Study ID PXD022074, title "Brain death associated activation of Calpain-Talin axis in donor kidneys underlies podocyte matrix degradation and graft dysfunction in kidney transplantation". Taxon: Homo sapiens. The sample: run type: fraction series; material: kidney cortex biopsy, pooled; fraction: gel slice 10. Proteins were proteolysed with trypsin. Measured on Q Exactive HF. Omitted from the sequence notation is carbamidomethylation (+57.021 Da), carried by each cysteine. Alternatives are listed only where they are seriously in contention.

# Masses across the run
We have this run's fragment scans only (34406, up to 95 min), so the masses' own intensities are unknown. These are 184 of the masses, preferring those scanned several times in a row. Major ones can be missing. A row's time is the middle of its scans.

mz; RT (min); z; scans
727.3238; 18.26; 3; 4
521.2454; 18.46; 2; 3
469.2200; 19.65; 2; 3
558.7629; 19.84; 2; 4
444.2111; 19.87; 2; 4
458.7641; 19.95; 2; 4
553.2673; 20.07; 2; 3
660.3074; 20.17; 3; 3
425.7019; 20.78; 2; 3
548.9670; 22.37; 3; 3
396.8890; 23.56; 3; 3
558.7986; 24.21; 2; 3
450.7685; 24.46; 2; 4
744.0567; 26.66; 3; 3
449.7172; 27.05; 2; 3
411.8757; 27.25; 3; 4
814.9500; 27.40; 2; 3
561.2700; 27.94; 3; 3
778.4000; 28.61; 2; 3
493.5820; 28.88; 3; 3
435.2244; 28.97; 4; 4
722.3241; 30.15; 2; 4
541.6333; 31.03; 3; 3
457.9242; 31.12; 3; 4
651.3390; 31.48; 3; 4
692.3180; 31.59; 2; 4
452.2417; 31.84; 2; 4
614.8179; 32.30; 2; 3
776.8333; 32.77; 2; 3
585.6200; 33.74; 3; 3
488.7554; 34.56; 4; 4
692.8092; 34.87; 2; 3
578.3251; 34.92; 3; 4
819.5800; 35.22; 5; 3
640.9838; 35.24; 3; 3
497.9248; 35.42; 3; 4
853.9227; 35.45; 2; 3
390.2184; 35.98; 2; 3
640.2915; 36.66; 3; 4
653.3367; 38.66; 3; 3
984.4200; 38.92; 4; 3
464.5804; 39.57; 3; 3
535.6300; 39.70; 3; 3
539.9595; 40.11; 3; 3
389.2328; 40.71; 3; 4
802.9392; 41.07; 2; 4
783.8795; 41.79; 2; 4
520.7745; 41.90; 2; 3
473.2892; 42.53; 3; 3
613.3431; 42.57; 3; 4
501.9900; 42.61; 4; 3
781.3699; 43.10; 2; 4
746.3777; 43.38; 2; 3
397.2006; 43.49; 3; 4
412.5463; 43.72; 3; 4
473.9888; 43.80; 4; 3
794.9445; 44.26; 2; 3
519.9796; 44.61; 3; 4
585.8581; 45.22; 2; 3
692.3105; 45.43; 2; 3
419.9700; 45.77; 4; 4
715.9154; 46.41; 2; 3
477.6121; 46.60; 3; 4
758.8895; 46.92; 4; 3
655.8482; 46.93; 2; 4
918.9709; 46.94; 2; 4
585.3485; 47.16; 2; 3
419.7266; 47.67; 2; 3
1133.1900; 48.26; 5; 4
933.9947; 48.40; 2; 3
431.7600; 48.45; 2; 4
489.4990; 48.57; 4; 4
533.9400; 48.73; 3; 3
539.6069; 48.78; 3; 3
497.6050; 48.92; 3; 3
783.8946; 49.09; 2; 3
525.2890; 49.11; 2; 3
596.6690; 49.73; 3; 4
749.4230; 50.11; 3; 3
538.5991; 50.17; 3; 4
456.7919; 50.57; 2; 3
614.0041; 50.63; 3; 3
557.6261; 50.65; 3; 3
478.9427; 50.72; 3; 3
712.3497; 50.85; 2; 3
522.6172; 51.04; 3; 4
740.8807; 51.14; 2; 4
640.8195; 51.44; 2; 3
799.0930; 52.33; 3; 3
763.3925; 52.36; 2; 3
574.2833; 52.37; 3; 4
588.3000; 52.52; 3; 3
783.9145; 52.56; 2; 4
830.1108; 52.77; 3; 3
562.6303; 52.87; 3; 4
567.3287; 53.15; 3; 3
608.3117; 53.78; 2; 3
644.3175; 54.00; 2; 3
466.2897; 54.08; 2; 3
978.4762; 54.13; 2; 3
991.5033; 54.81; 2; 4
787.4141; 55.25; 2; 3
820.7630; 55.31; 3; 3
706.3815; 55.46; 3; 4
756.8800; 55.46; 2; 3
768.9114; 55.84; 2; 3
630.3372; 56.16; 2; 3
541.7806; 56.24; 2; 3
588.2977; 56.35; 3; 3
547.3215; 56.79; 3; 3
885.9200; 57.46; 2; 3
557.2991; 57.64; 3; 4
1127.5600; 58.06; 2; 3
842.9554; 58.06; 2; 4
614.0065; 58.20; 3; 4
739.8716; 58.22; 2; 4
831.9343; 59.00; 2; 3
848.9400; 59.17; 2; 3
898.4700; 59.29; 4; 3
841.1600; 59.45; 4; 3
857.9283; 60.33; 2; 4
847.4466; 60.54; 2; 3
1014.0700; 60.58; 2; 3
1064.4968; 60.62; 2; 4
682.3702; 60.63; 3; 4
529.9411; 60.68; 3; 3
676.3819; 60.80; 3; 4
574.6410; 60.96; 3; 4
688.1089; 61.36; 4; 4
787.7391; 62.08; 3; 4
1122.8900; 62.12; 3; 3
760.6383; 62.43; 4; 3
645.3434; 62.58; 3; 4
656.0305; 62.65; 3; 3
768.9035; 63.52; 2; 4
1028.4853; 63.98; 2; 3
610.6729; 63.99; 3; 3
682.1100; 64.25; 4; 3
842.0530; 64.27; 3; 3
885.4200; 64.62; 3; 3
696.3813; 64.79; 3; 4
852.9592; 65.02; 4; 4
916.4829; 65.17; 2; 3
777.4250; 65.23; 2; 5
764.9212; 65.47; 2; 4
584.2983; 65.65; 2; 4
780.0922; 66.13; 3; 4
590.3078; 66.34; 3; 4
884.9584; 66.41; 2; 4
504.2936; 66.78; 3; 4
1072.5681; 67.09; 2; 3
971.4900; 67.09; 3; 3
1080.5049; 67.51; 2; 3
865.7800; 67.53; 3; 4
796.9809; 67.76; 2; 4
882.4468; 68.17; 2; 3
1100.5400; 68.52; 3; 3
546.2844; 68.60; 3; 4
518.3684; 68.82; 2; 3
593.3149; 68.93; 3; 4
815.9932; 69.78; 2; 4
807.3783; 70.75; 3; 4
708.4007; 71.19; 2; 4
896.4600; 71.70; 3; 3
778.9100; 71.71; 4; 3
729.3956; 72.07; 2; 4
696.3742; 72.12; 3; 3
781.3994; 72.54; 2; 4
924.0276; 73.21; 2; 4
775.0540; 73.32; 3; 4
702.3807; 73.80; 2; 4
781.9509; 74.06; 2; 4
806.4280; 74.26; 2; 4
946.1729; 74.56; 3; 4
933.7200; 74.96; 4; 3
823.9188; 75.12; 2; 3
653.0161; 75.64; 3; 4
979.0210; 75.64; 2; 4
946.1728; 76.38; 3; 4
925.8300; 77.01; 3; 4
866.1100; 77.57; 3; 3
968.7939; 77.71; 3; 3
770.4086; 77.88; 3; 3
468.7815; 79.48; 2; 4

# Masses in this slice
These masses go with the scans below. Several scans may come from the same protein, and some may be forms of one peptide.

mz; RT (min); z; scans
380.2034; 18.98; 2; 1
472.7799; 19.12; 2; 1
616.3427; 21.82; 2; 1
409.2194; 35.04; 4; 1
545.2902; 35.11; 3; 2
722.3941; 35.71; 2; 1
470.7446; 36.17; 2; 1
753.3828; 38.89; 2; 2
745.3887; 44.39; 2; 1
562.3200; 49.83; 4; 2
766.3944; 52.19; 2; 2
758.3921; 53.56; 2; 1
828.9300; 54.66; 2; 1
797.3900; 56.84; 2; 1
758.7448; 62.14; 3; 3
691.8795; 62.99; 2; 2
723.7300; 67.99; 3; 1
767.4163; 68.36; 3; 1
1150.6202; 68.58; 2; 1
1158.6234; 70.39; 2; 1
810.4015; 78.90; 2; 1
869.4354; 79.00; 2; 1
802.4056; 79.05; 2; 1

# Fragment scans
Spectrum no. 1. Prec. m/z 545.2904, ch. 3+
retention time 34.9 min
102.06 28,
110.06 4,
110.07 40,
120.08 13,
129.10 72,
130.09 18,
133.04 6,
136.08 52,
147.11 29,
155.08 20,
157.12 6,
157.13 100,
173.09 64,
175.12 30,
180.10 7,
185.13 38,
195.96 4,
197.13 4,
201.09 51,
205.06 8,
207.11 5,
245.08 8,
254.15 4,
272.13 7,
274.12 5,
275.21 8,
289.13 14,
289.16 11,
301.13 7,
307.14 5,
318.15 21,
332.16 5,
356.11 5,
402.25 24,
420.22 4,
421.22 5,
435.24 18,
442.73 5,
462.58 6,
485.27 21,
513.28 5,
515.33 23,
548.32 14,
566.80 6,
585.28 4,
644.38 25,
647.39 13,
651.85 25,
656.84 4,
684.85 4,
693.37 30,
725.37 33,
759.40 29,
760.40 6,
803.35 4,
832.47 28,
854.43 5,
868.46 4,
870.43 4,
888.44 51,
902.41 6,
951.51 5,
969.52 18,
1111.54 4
Potential peptides: {"ALM[+15.9949]GLYHGQVLCKK": "near certain"}
Assignments:
147.11  y1
275.21  y2
435.24  y3
548.32  y4
647.39  y5
832.47  y7
969.52  y8
485.27  y8^2+
566.80  y9^2+
651.85  y11^2+
725.37  y12^2+
185.13  b2
332.16  b3
129.10  y1-H2O
130.09  y1-NH3
693.37  y12-CH4SO^2+
157.13  a2
205.06  int. M[+15.9949]G
274.12  int. LC
289.13  int. CK
301.13  int. YH
318.15  int. LM[+15.9949]G
110.07  immonium H
133.04  immonium C(cam)
136.08  immonium Y

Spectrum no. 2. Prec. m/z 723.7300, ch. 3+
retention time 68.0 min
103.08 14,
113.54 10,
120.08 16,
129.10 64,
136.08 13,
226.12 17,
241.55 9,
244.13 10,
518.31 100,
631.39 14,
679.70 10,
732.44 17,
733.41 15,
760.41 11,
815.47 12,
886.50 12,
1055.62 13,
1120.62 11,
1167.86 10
Potential peptides: {"DKGLVEKLTAYAM[+15.9949]TIPFVR selected as M+1": "very likely"}
Assignments:
518.31  y4
631.39  y5
732.44  y6
244.13  b2
1055.62  b10
1120.62  y10-CH4SO
226.12  b2-H2O
760.41  b14-H2O^2+
120.08  immonium F
136.08  immonium Y

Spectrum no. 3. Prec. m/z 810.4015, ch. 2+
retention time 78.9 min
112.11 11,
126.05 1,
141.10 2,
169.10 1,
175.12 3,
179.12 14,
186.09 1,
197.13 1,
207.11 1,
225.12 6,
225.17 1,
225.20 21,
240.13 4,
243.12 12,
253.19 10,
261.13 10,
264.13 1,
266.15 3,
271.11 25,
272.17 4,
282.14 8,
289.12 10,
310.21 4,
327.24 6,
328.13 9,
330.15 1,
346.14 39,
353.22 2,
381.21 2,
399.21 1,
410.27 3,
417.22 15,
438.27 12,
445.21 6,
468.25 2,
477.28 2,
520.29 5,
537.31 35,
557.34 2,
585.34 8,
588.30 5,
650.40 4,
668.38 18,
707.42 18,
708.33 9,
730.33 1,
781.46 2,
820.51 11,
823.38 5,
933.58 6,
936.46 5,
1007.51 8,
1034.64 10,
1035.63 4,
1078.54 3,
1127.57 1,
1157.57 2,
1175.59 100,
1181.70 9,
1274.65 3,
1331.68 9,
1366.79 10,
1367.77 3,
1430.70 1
Potential peptides: {"[+42.0106]-M[+15.9949]VGVPAALDMMLTGR": "very likely"}
Assignments:
175.12  y1
823.38  y7
936.46  y8
1007.51  y9
1078.54  y10
1175.59  y11
588.30  y11^2+
1274.65  y12
1331.68  y13
289.12  b2
346.14  b3
445.21  b4
1157.57  y11-H2O
225.12  b2-CH4SO
271.11  b2-H2O
282.14  b3-CH4SO
328.13  b3-H2O
381.21  b4-CH4SO
261.13  a2
417.22  a4
141.10  int. PA-CO
169.10  int. PA
197.13  int. VP
240.13  int. PAA
353.22  int. VGVP
468.25  int. PAALD

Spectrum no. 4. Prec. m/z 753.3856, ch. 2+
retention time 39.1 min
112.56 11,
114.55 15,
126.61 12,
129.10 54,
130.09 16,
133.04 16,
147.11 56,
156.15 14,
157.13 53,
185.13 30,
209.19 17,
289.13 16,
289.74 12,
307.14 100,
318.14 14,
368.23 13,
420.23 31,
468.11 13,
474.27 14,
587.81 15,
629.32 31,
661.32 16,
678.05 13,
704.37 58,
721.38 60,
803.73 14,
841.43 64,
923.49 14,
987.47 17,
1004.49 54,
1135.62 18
Compared with scan 1, this peptide measures about 128.09 Da lighter. Recurring here: that scan's b2 and y1. Moved by the same mass, divided by the ion's charge: that scan's y3 to 307.14 (y2 here), y4 to 420.23 (y3 here), y7 to 704.37 (y6 here), y8 to 841.43 (y7 here), y11^2+ to 587.81 (y10^2+ here).
Potential peptides: {"ALM[+15.9949]GLYHGQVLCK": "near certain"}
Assignments:
147.11  y1
307.14  y2
420.23  y3
704.37  y6
841.43  y7
1004.49  y8
587.81  y10^2+
661.32  y11^2+
185.13  b2
987.47  b9
129.10  y1-H2O
130.09  y1-NH3
289.13  y2-H2O
629.32  y11-CH4SO^2+
157.13  a2
133.04  immonium C(cam)

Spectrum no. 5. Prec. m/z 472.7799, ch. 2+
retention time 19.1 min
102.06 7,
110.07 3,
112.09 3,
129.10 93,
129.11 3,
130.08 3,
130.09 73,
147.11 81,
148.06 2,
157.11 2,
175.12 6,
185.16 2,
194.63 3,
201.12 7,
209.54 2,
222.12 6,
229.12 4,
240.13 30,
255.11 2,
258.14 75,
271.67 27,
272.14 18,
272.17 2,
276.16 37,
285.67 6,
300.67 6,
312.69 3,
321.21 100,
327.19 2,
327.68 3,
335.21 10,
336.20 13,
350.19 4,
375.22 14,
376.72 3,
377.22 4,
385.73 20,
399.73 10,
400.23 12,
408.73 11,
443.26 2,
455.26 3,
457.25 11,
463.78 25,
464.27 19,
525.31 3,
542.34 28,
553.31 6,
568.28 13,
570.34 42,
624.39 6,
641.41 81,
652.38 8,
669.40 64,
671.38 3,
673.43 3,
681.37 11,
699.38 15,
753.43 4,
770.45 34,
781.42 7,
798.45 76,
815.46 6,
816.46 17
Potential peptides: {"RDKGLVEK": "near certain"}
Assignments:
147.11  y1
276.16  y2
375.22  y3
673.43  y6
272.14  b2
400.23  b3
457.25  b4
570.34  b5
285.67  b5^2+
669.40  b6
335.21  b6^2+
798.45  b7
399.73  b7^2+
129.10  y1-H2O
130.09  y1-NH3
258.14  y2-H2O
255.11  b2-NH3
553.31  b5-NH3
652.38  b6-NH3
781.42  b7-NH3
129.11  a1
542.34  a5
641.41  a6
770.45  a7
463.78  parent-H2O^2+
201.12  int. VE-CO
229.12  int. VE
102.06  immonium E
112.09  immonium R-NH3

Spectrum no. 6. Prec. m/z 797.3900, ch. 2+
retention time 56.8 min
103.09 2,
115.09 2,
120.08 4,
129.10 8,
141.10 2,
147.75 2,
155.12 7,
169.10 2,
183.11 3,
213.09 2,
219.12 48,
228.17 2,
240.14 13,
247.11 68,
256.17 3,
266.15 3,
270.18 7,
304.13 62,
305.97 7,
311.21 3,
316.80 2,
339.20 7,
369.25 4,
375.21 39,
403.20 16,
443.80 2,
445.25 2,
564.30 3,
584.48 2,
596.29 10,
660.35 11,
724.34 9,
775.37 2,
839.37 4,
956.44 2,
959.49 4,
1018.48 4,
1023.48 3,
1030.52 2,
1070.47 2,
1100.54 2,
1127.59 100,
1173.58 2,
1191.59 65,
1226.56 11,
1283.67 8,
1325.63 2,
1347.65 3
Potential peptides: {"M[+15.9949]VGVPAALDMM[+15.9949]LTGR": "toss-up", "M[+15.9949]VGVPAALDM[+15.9949]MLTGR": "toss-up"}
The doubt is over which residue is modified.
Assignments (first sequence):
724.34  y6
839.37  y7
1023.48  y9
1191.59  y11
596.29  y11^2+
247.11  b2
304.13  b3
403.20  b4
660.35  y6-CH4SO
775.37  y7-CH4SO
959.49  y9-CH4SO
1030.52  y10-CH4SO
1127.59  y11-CH4SO
1173.58  y11-H2O
564.30  y11-CH4SO^2+
1283.67  y13-CH4SO
183.11  b2-CH4SO
240.14  b3-CH4SO
339.20  b4-CH4SO
219.12  a2
375.21  a4
141.10  int. PA-CO
169.10  int. PA
256.17  int. VGV
Probable second peptide in the scan: IGVVVGNCFGFVGNR, charge 2, m/z 797.91; its peaks: b3 270.18, b4 369.25, y4 445.25, y8 956.44, y11 1226.56, y12 1325.63

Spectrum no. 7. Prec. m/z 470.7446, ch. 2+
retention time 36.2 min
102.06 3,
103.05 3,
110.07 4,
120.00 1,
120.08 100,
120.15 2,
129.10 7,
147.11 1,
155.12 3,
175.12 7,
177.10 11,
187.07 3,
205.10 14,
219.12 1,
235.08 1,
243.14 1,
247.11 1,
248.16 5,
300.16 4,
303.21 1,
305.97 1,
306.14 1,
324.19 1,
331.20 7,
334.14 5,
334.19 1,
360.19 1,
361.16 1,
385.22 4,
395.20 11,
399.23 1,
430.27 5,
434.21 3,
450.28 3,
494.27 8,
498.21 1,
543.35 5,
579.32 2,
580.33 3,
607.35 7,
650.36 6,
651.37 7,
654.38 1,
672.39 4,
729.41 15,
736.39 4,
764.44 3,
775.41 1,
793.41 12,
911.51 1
Potential peptides: {"FGELVM[+15.9949]TK": "near certain"}
Assignments:
147.11  y1
248.16  y2
395.20  y3
494.27  y4
607.35  y5
736.39  y6
793.41  y7
205.10  b2
334.14  b3
129.10  y1-H2O
331.20  y3-CH4SO
430.27  y4-CH4SO
543.35  y5-CH4SO
672.39  y6-CH4SO
729.41  y7-CH4SO
775.41  y7-H2O
177.10  a2
306.14  a3
187.07  int. GE
243.14  int. EL
300.16  int. GEL
102.06  immonium E
120.08  immonium F
Probable second peptide in the scan: M[+15.9949]VNHFIAEFKR, charge 3, m/z 469.91; its peaks: y1 175.12, b2 247.11, y2 303.21, y3 450.28, b4 498.21, y4 579.32, y5 650.36

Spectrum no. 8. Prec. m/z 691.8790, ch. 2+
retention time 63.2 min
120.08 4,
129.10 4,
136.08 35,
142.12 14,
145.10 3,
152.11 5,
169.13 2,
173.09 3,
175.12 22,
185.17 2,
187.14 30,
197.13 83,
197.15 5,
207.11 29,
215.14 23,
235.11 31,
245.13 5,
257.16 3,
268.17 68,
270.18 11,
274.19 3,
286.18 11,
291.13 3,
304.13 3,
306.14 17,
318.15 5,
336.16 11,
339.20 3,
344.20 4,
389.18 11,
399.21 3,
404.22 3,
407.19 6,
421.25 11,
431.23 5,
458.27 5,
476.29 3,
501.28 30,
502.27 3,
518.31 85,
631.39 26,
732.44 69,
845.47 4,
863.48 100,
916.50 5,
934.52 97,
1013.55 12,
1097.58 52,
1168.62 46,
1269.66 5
Potential peptides: {"LTAYAMTIPFVR": "near certain"}
Assignments:
175.12  y1
274.19  y2
518.31  y4
631.39  y5
732.44  y6
863.48  y7
934.52  y8
1097.58  y9
1168.62  y10
1269.66  y11
215.14  b2
286.18  b3
257.16  y2-NH3
501.28  y4-NH3
845.47  y7-H2O
916.50  y8-H2O
197.13  b2-H2O
268.17  b3-H2O
431.23  b4-H2O
187.14  a2
145.10  int. TA-CO
173.09  int. TA
207.11  int. AY-CO
235.11  int. AY
245.13  int. PF
304.13  int. AMT
306.14  int. AYA
318.15  int. TAY-H2O
336.16  int. TAY
344.20  int. PFV
407.19  int. TAYA
120.08  immonium F
136.08  immonium Y

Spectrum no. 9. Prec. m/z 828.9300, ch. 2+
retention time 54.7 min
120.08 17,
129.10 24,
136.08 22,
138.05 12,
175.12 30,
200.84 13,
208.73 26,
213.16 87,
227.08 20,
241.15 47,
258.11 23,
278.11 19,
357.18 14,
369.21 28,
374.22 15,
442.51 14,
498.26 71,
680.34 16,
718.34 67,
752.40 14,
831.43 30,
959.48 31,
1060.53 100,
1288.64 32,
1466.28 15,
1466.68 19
Potential peptides: {"[+26.0157]-TLQEVTQLSQEAQR": "very likely"}
Assignments:
175.12  y1
374.22  y3
718.34  y6
831.43  y7
959.48  y8
1060.53  y9
1288.64  y11
241.15  b2
369.21  b3
498.26  b4
213.16  a2
258.11  int. QE
357.18  int. QEV

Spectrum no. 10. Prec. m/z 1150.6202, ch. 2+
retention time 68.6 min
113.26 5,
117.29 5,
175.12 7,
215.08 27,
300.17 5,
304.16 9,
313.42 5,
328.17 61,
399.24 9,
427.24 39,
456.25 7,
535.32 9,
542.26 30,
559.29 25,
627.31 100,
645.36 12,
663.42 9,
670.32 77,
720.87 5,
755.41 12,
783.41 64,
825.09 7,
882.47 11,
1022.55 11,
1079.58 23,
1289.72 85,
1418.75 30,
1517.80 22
Potential peptides: {"[+26.0157]-MGLVDQLVEPLGPGLKPPEER": "very likely"}
Assignments:
175.12  y1
304.16  y2
627.31  y5
755.41  y6
1022.55  y9
1079.58  y10
1289.72  y12
645.36  y12^2+
1418.75  y13
215.08  b2
328.17  b3
427.24  b4
542.26  b5
670.32  b6
783.41  b7
882.47  b8
300.17  a3
399.24  a4
535.32  int. PLGPGL

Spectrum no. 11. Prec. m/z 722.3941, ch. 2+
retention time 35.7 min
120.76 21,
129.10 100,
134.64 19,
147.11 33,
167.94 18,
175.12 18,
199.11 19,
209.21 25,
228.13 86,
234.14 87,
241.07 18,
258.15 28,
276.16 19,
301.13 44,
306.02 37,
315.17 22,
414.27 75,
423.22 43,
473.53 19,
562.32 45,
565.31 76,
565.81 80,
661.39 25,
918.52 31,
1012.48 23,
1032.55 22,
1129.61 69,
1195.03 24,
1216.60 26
Potential peptides: {"INSPNSK[+42.0106]VNTLSK": "very likely"}
Assignments:
147.11  y1
234.14  y2
562.32  y5
661.39  y6
918.52  y8
1032.55  y9
1129.61  y10
565.31  y10^2+
228.13  b2
315.17  b3
129.10  y1-H2O
258.15  int. SK[+42.0106]
565.81  y10^2+ iso1

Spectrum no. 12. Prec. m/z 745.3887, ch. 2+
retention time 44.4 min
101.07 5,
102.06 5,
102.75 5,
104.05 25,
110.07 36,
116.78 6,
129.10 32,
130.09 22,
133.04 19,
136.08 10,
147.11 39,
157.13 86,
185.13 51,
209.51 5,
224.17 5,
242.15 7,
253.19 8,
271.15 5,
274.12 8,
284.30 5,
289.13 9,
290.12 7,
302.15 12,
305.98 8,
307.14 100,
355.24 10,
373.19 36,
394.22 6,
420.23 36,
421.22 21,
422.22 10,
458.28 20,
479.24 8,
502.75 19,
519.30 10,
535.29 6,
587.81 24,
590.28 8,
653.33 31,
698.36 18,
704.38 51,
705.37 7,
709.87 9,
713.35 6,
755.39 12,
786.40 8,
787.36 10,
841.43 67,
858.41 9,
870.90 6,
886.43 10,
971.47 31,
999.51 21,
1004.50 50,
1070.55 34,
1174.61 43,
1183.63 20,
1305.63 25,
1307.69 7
Relative to scan 4, this peptide measures about 15.99 Da lighter. Shared peaks include that scan's b2, y1, y2, y3, y6, y7, y8 and y10^2+. Moved by the same mass, divided by the ion's charge: that scan's b9 to 971.47, y11^2+ to 653.33.
Potential peptides: {"ALMGLYHGQVLCK": "near certain"}
Assignments:
147.11  y1
307.14  y2
420.23  y3
519.30  y4
704.38  y6
841.43  y7
421.22  y7^2+
1004.50  y8
502.75  y8^2+
1174.61  y10
587.81  y10^2+
1305.63  y11
653.33  y11^2+
709.87  y12^2+
185.13  b2
373.19  b4
786.40  b7
422.22  b8^2+
971.47  b9
1070.55  b10
1183.63  b11
129.10  y1-H2O
130.09  y1-NH3
289.13  y2-H2O
290.12  y2-NH3
157.13  a2
274.12  int. LC
302.15  int. LMG
101.07  immonium Q
104.05  immonium M
110.07  immonium H
133.04  immonium C(cam)
136.08  immonium Y

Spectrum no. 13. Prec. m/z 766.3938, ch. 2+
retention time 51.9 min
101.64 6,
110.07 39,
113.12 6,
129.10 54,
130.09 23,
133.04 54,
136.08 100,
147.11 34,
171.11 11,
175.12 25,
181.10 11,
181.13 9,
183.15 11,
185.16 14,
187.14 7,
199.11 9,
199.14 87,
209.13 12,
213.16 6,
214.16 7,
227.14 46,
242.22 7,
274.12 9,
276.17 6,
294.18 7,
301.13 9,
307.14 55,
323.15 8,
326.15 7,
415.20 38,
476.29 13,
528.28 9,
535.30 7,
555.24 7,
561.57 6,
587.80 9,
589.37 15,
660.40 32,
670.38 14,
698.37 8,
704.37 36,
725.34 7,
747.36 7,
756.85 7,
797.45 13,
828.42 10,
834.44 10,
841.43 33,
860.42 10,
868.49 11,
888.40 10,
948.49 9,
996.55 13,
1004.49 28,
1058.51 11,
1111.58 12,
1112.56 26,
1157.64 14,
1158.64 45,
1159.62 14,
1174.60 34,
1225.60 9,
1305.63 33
Compared with scan 12, this peptide measures about 42.01 Da heavier. Recurring here: that scan's y1, y2, y6, y7, y8, y10, y10^2+ and y11. Shifted by that mass: that scan's b2 to 227.14, b4 to 415.20, b7 to 828.42, b10 to 1112.56.
Potential peptides: {"[+42.0106]-ALMGLYHGQVLCK": "likely"}
Assignments:
147.11  y1
307.14  y2
704.37  y6
841.43  y7
1004.49  y8
1174.60  y10
587.80  y10^2+
1305.63  y11
227.14  b2
415.20  b4
528.28  b5
828.42  b7
1112.56  b10
129.10  y1-H2O
130.09  y1-NH3
209.13  b2-H2O
199.14  a2
171.11  int. GL
185.16  int. VL-CO
213.16  int. VL
274.12  int. LC
301.13  int. YH
323.15  int. HGQ
110.07  immonium H
133.04  immonium C(cam)
136.08  immonium Y

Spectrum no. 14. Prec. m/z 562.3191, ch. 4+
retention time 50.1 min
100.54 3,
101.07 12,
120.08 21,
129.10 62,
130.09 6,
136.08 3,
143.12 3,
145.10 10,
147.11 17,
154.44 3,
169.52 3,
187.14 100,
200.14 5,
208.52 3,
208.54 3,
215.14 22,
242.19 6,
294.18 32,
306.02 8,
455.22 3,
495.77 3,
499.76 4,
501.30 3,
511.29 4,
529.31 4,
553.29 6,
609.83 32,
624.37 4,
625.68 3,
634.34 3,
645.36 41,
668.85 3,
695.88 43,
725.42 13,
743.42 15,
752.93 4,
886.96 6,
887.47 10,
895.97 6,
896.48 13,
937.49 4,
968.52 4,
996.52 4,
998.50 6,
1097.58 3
Potential peptides: {"TILKDATLTALDRGQQQVFK": "near certain"}
Assignments:
147.11  y1
294.18  y2
495.77  y8^2+
553.29  y9^2+
609.83  y10^2+
645.36  y11^2+
695.88  y12^2+
895.97  y16^2+
215.14  b2
743.42  b7
129.10  y1-H2O
130.09  y1-NH3
886.96  y16-H2O^2+
887.47  y16-NH3^2+
624.37  b6-H2O
725.42  b7-H2O
968.52  b18-NH3^2+
187.14  a2
242.19  int. LK
101.07  immonium Q
120.08  immonium F

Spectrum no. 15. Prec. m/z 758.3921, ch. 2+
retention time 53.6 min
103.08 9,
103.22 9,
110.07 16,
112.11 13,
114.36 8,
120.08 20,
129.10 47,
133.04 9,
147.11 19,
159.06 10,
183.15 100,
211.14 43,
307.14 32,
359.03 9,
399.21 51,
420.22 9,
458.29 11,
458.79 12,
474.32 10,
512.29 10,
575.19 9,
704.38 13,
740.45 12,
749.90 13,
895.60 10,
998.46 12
Against scan 12, the neutral mass is about 26.01 Da heavier. Recurring here: that scan's y1, y2, y3 and y6. Moved by the same mass: scan 12's b4 to 399.21.
Potential peptides: {"[+26.0157]-ALMGLYHGQVLCK": "very likely"}
Assignments:
147.11  y1
307.14  y2
420.22  y3
704.38  y6
211.14  b2
399.21  b4
512.29  b5
129.10  y1-H2O
183.15  a2
110.07  immonium H
133.04  immonium C(cam)

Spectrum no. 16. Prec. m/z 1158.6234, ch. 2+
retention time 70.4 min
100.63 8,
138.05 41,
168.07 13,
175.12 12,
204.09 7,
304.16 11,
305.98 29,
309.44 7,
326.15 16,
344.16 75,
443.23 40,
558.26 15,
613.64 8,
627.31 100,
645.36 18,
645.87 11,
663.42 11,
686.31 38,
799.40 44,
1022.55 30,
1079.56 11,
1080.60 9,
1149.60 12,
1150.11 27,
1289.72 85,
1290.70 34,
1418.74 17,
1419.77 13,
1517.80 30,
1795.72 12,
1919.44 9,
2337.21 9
Against scan 10, this peptide measures about 16.01 Da heavier. Recurring here: that scan's y1, y2, y5, y9, y10, y12, y12^2+ and y13. Moved by the same mass: scan 10's b5 to 558.26.
Potential peptides: {"[+26.0157]-M[+15.9949]GLVDQLVEPLGPGLKPPEER": "very likely"}
Assignments:
175.12  y1
304.16  y2
627.31  y5
1022.55  y9
1079.56  y10
1289.72  y12
645.36  y12^2+
1418.74  y13
1517.80  y14
344.16  b3
443.23  b4
558.26  b5
686.31  b6
799.40  b7
326.15  b3-H2O
1149.60  parent-H2O^2+
1150.11  parent-NH3^2+

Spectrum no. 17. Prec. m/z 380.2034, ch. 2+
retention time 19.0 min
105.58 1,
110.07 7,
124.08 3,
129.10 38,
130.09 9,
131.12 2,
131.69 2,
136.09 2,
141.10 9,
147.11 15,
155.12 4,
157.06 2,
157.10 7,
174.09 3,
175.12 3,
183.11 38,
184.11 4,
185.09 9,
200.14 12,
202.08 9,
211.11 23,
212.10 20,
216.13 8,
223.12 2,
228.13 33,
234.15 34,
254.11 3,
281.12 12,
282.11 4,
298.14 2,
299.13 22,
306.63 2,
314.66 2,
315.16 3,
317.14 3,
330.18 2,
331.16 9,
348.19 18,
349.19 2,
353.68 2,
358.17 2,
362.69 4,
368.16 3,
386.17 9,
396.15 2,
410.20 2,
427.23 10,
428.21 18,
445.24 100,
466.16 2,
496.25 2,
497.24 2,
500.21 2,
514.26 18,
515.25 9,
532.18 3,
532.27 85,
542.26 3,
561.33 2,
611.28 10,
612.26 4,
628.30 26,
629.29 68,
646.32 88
Relative to scan 11, the neutral mass is about 684.38 Da lighter. Recurring here: scan 11's b2, b3, y1 and y2. Moved by the same mass, divided by the ion's charge: scan 11's y10 to 445.24 (y4 here), y10^2+ to 223.12 (y4^2+ here).
Potential peptides: {"INSPNSK": "near certain"}
Assignments:
147.11  y1
234.15  y2
348.19  y3
445.24  y4
223.12  y4^2+
532.27  y5
646.32  y6
228.13  b2
315.16  b3
129.10  y1-H2O
130.09  y1-NH3
216.13  y2-H2O
330.18  y3-H2O
331.16  y3-NH3
427.23  y4-H2O
428.21  y4-NH3
514.26  y5-H2O
515.25  y5-NH3
628.30  y6-H2O
629.29  y6-NH3
314.66  y6-H2O^2+
211.11  b2-NH3
298.14  b3-NH3
200.14  a2
157.10  int. SP-CO
174.09  int. NS-CO
184.11  int. PN-CO
185.09  int. SP
202.08  int. NS
212.10  int. PN
281.12  int. NSP-H2O
299.13  int. NSP
386.17  int. SPNS

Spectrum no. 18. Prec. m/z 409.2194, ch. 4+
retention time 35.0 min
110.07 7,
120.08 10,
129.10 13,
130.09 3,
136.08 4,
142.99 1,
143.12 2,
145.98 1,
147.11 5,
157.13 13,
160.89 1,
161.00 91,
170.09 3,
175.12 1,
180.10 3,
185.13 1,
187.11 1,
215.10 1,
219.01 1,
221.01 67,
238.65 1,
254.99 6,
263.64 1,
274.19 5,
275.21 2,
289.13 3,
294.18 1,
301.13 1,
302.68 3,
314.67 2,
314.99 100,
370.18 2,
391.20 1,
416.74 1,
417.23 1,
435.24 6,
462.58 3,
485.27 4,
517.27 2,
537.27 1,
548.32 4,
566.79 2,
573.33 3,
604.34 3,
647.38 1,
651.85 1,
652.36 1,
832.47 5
The same neutral mass as scan 1, in a different charge state and at about the same time. The peaks in common include that scan's y2, y3, y4, y5, y7, y8^2+, y9^2+ and y11^2+.
Potential peptides: {"ALM[+15.9949]GLYHGQVLCKK": "near certain"}
Assignments:
147.11  y1
275.21  y2
435.24  y3
548.32  y4
647.38  y5
832.47  y7
416.74  y7^2+
485.27  y8^2+
566.79  y9^2+
651.85  y11^2+
185.13  b2
129.10  y1-H2O
130.09  y1-NH3
417.23  y3-H2O
157.13  a2
110.07  immonium H
136.08  immonium Y
652.36  y11^2+ iso1

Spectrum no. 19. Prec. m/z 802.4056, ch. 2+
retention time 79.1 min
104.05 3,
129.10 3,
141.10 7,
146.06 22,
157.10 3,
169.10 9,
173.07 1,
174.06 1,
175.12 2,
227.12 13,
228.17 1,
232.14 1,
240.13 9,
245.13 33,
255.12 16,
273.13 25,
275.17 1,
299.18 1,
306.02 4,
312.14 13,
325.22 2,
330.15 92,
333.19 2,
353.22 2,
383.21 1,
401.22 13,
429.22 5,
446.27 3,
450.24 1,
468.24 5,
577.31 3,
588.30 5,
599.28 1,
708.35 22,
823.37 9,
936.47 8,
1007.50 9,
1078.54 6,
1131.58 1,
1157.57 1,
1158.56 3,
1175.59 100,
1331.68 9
Compared with scan 3, this peptide measures about 15.99 Da lighter. The peaks in common include scan 3's y1, y7, y8, y9, y10, y11, y11^2+ and y13. Shifted by that mass: that scan's b2 to 273.13, b3 to 330.15, b4 to 429.22.
Potential peptides: {"[+42.0106]-MVGVPAALDMMLTGR": "very likely"}
Assignments:
175.12  y1
232.14  y2
333.19  y3
446.27  y4
577.31  y5
708.35  y6
823.37  y7
936.47  y8
1007.50  y9
1078.54  y10
1175.59  y11
588.30  y11^2+
1331.68  y13
174.06  b1
273.13  b2
330.15  b3
429.22  b4
1157.57  y11-H2O
255.12  b2-H2O
312.14  b3-H2O
146.06  a1
245.13  a2
401.22  a4
129.10  int. VG-CO
141.10  int. PA-CO
157.10  int. VG
169.10  int. PA
240.13  int. PAA
353.22  int. VGVP
468.24  int. PAALD
599.28  int. PAALDM
104.05  immonium M

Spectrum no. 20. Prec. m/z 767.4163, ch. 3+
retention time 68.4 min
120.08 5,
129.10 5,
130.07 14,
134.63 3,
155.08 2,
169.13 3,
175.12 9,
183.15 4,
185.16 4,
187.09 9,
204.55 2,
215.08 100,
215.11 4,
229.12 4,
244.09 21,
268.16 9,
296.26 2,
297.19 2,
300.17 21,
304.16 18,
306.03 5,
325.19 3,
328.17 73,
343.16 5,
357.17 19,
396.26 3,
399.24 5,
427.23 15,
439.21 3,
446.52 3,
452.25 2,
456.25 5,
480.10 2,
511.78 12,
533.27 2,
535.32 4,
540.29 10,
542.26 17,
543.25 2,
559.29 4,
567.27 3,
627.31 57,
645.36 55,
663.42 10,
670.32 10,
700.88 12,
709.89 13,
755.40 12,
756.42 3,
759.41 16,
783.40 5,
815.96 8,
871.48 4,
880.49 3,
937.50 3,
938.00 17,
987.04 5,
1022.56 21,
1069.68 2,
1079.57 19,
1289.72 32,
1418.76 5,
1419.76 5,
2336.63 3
The same neutral mass as scan 10, in a different charge state and at about the same time. Recurring here: scan 10's y2, y5, y6, y9, y10, y12, y12^2+ and y13.
Potential peptides: {"[+26.0157]-MGLVDQLVEPLGPGLKPPEER": "very likely"}
Assignments:
175.12  y1
304.16  y2
627.31  y5
755.40  y6
1022.56  y9
511.78  y9^2+
1079.57  y10
540.29  y10^2+
1289.72  y12
645.36  y12^2+
1418.76  y13
709.89  y13^2+
759.41  y14^2+
815.96  y15^2+
937.50  y17^2+
987.04  y18^2+
215.08  b2
328.17  b3
427.23  b4
542.26  b5
670.32  b6
783.40  b7
700.88  y13-H2O^2+
871.48  y16-NH3^2+
130.07  a1
187.09  a2
300.17  a3
399.24  a4
155.08  int. GP
229.12  int. VE
244.09  int. DQ
268.16  int. PLG
325.19  int. LGPG
343.16  int. VDQ
357.17  int. DQL
452.25  int. KPPE
456.25  int. LVDQ
535.32  int. PLGPGL
1419.76  y13 iso1

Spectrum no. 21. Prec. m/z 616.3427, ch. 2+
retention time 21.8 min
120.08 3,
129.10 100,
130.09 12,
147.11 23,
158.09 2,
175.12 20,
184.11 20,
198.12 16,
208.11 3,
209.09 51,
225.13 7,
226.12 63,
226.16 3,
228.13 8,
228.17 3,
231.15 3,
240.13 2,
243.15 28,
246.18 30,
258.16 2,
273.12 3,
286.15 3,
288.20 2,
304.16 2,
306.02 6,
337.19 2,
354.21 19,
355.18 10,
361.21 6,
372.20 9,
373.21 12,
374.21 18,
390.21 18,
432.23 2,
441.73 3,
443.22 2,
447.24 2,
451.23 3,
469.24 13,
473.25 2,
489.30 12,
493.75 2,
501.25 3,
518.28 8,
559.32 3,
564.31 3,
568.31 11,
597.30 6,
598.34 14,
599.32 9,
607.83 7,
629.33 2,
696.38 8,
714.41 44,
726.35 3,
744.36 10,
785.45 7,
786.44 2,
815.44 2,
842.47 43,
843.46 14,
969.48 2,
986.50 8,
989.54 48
Potential peptides: {"NKFGAPQKDVK": "near certain"}
Assignments:
147.11  y1
246.18  y2
361.21  y3
489.30  y4
714.41  y6
785.45  y7
842.47  y8
989.54  y9
559.32  y10^2+
243.15  b2
390.21  b3
447.24  b4
518.28  b5
372.20  b7^2+
986.50  b9
129.10  y1-H2O
130.09  y1-NH3
228.17  y2-H2O
225.13  b2-H2O
226.12  b2-NH3
501.25  b5-NH3
726.35  b7-NH3
969.48  b9-NH3
607.83  parent-NH3^2+
354.21  int. PQK
469.24  int. PQKD
568.31  int. PQKDV
120.08  immonium F

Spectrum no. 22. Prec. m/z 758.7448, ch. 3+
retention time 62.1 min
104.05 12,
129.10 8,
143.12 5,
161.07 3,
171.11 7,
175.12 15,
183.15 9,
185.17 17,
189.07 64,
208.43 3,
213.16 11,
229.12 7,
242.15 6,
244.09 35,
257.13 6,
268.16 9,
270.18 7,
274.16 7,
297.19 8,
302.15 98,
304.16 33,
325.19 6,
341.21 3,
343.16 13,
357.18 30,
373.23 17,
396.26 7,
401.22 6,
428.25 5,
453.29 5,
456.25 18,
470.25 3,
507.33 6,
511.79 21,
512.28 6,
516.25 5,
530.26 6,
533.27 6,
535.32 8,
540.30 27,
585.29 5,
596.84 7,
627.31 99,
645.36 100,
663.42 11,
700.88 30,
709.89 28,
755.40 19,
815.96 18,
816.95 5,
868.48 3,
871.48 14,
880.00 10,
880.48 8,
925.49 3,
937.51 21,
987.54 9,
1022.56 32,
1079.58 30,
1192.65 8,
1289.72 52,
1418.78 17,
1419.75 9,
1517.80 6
Relative to scan 10, the neutral mass is about 26.01 Da lighter. The peaks in common include scan 10's y2, y5, y6, y9, y10, y12, y12^2+ and y13. Moved by the same mass: that scan's b2 to 189.07, b3 to 302.15, b4 to 401.22, b5 to 516.25.
Potential peptides: {"MGLVDQLVEPLGPGLKPPEER": "near certain"}
Assignments:
175.12  y1
304.16  y2
530.26  y4
627.31  y5
755.40  y6
868.48  y7
1022.56  y9
511.79  y9^2+
1079.58  y10
540.30  y10^2+
1192.65  y11
596.84  y11^2+
1289.72  y12
645.36  y12^2+
1418.78  y13
709.89  y13^2+
815.96  y15^2+
880.00  y16^2+
937.51  y17^2+
189.07  b2
302.15  b3
401.22  b4
516.25  b5
700.88  y13-H2O^2+
871.48  y16-NH3^2+
161.07  a2
274.16  a3
373.23  a4
143.12  int. GL-CO
171.11  int. GL
185.17  int. LV-CO
213.16  int. LV
229.12  int. VE
242.15  int. QL
244.09  int. DQ
268.16  int. PLG
270.18  int. GLV
325.19  int. LGPG
343.16  int. VDQ
357.18  int. DQL
396.26  int. PGLK
456.25  int. LVDQ
535.32  int. PLGPGL
104.05  immonium M

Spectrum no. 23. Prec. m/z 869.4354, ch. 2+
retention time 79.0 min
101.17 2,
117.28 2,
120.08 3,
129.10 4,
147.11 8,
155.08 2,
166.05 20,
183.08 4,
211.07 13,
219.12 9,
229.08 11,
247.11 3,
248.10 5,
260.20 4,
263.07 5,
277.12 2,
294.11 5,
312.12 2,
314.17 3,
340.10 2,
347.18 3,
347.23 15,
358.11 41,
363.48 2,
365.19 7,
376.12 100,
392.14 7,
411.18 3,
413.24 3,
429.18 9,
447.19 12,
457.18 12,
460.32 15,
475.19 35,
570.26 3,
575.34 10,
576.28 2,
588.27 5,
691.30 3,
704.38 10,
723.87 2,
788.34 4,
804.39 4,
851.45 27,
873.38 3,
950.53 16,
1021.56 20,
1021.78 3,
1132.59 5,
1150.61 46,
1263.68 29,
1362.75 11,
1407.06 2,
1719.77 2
Potential peptides: {"[+42.0106]-ADM[+15.9949]VIEAVFEDLSLK": "likely"}
Assignments:
147.11  y1
260.20  y2
347.23  y3
460.32  y4
575.34  y5
704.38  y6
851.45  y7
950.53  y8
1021.56  y9
1150.61  y10
1263.68  y11
1362.75  y12
229.08  b2
376.12  b3
475.19  b4
588.27  b5
788.34  b7
129.10  y1-H2O
1132.59  y10-H2O
211.07  b2-H2O
312.12  b3-CH4SO
358.11  b3-H2O
457.18  b4-H2O
570.26  b5-H2O
447.19  a4
219.12  int. M[+15.9949]V-CO
247.11  int. M[+15.9949]V
263.07  int. DM[+15.9949]
277.12  int. FE
314.17  int. IEA
392.14  int. FED
413.24  int. VIEA
120.08  immonium F

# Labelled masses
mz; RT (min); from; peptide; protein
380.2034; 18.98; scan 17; INSPNSK; HADHA
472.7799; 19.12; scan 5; RDKGLVEK; HADHA
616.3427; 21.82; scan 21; NKFGAPQKDVK; HADHA
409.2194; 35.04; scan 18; ALM[+15.9949]GLYHGQVLCKK; HADHA
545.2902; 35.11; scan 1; ALM[+15.9949]GLYHGQVLCKK; HADHA
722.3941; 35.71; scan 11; INSPNSK[+42.0106]VNTLSK; HADHA
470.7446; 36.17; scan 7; FGELVM[+15.9949]TK; HADHA
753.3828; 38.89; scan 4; ALM[+15.9949]GLYHGQVLCK; HADHA
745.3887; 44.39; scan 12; ALMGLYHGQVLCK; HADHA
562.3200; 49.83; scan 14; TILKDATLTALDRGQQQVFK; HADHA
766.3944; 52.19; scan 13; [+42.0106]-ALMGLYHGQVLCK (uncertain); HADHA, if the peptide is right
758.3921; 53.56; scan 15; [+26.0157]-ALMGLYHGQVLCK; HADHA
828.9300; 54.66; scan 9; [+26.0157]-TLQEVTQLSQEAQR; HADHA
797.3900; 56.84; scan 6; M[+15.9949]VGVPAALDMM[+15.9949]LTGR (site uncertain); HADHA
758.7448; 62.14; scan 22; MGLVDQLVEPLGPGLKPPEER; HADHA
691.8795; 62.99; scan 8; LTAYAMTIPFVR; HADHA
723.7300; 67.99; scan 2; DKGLVEKLTAYAM[+15.9949]TIPFVR selected as M+1; HADHA
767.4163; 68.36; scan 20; [+26.0157]-MGLVDQLVEPLGPGLKPPEER; HADHA
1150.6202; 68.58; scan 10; [+26.0157]-MGLVDQLVEPLGPGLKPPEER; HADHA
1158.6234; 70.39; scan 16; [+26.0157]-M[+15.9949]GLVDQLVEPLGPGLKPPEER; HADHA
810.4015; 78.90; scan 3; [+42.0106]-M[+15.9949]VGVPAALDMMLTGR; HADHA
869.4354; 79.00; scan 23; [+42.0106]-ADM[+15.9949]VIEAVFEDLSLK (uncertain); HADHA, if the peptide is right
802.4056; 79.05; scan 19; [+42.0106]-MVGVPAALDMMLTGR; HADHA

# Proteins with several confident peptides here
- Scans 1, 2, 3, 4, 5, 6, 7, 8, 9, 10, 11, 12, 14, 15, 16, 17, 18, 19, 20, 21 and 22: 13 peptides of Trifunctional enzyme subunit alpha, mitochondrial (HADHA, P40939). These scans cover residues 54-66, 112-125, 191-205, 215-235, 260-279, 327-334, 338-362 and 387-406 of its 763 residues. Scans 13 and 23 may belong here too.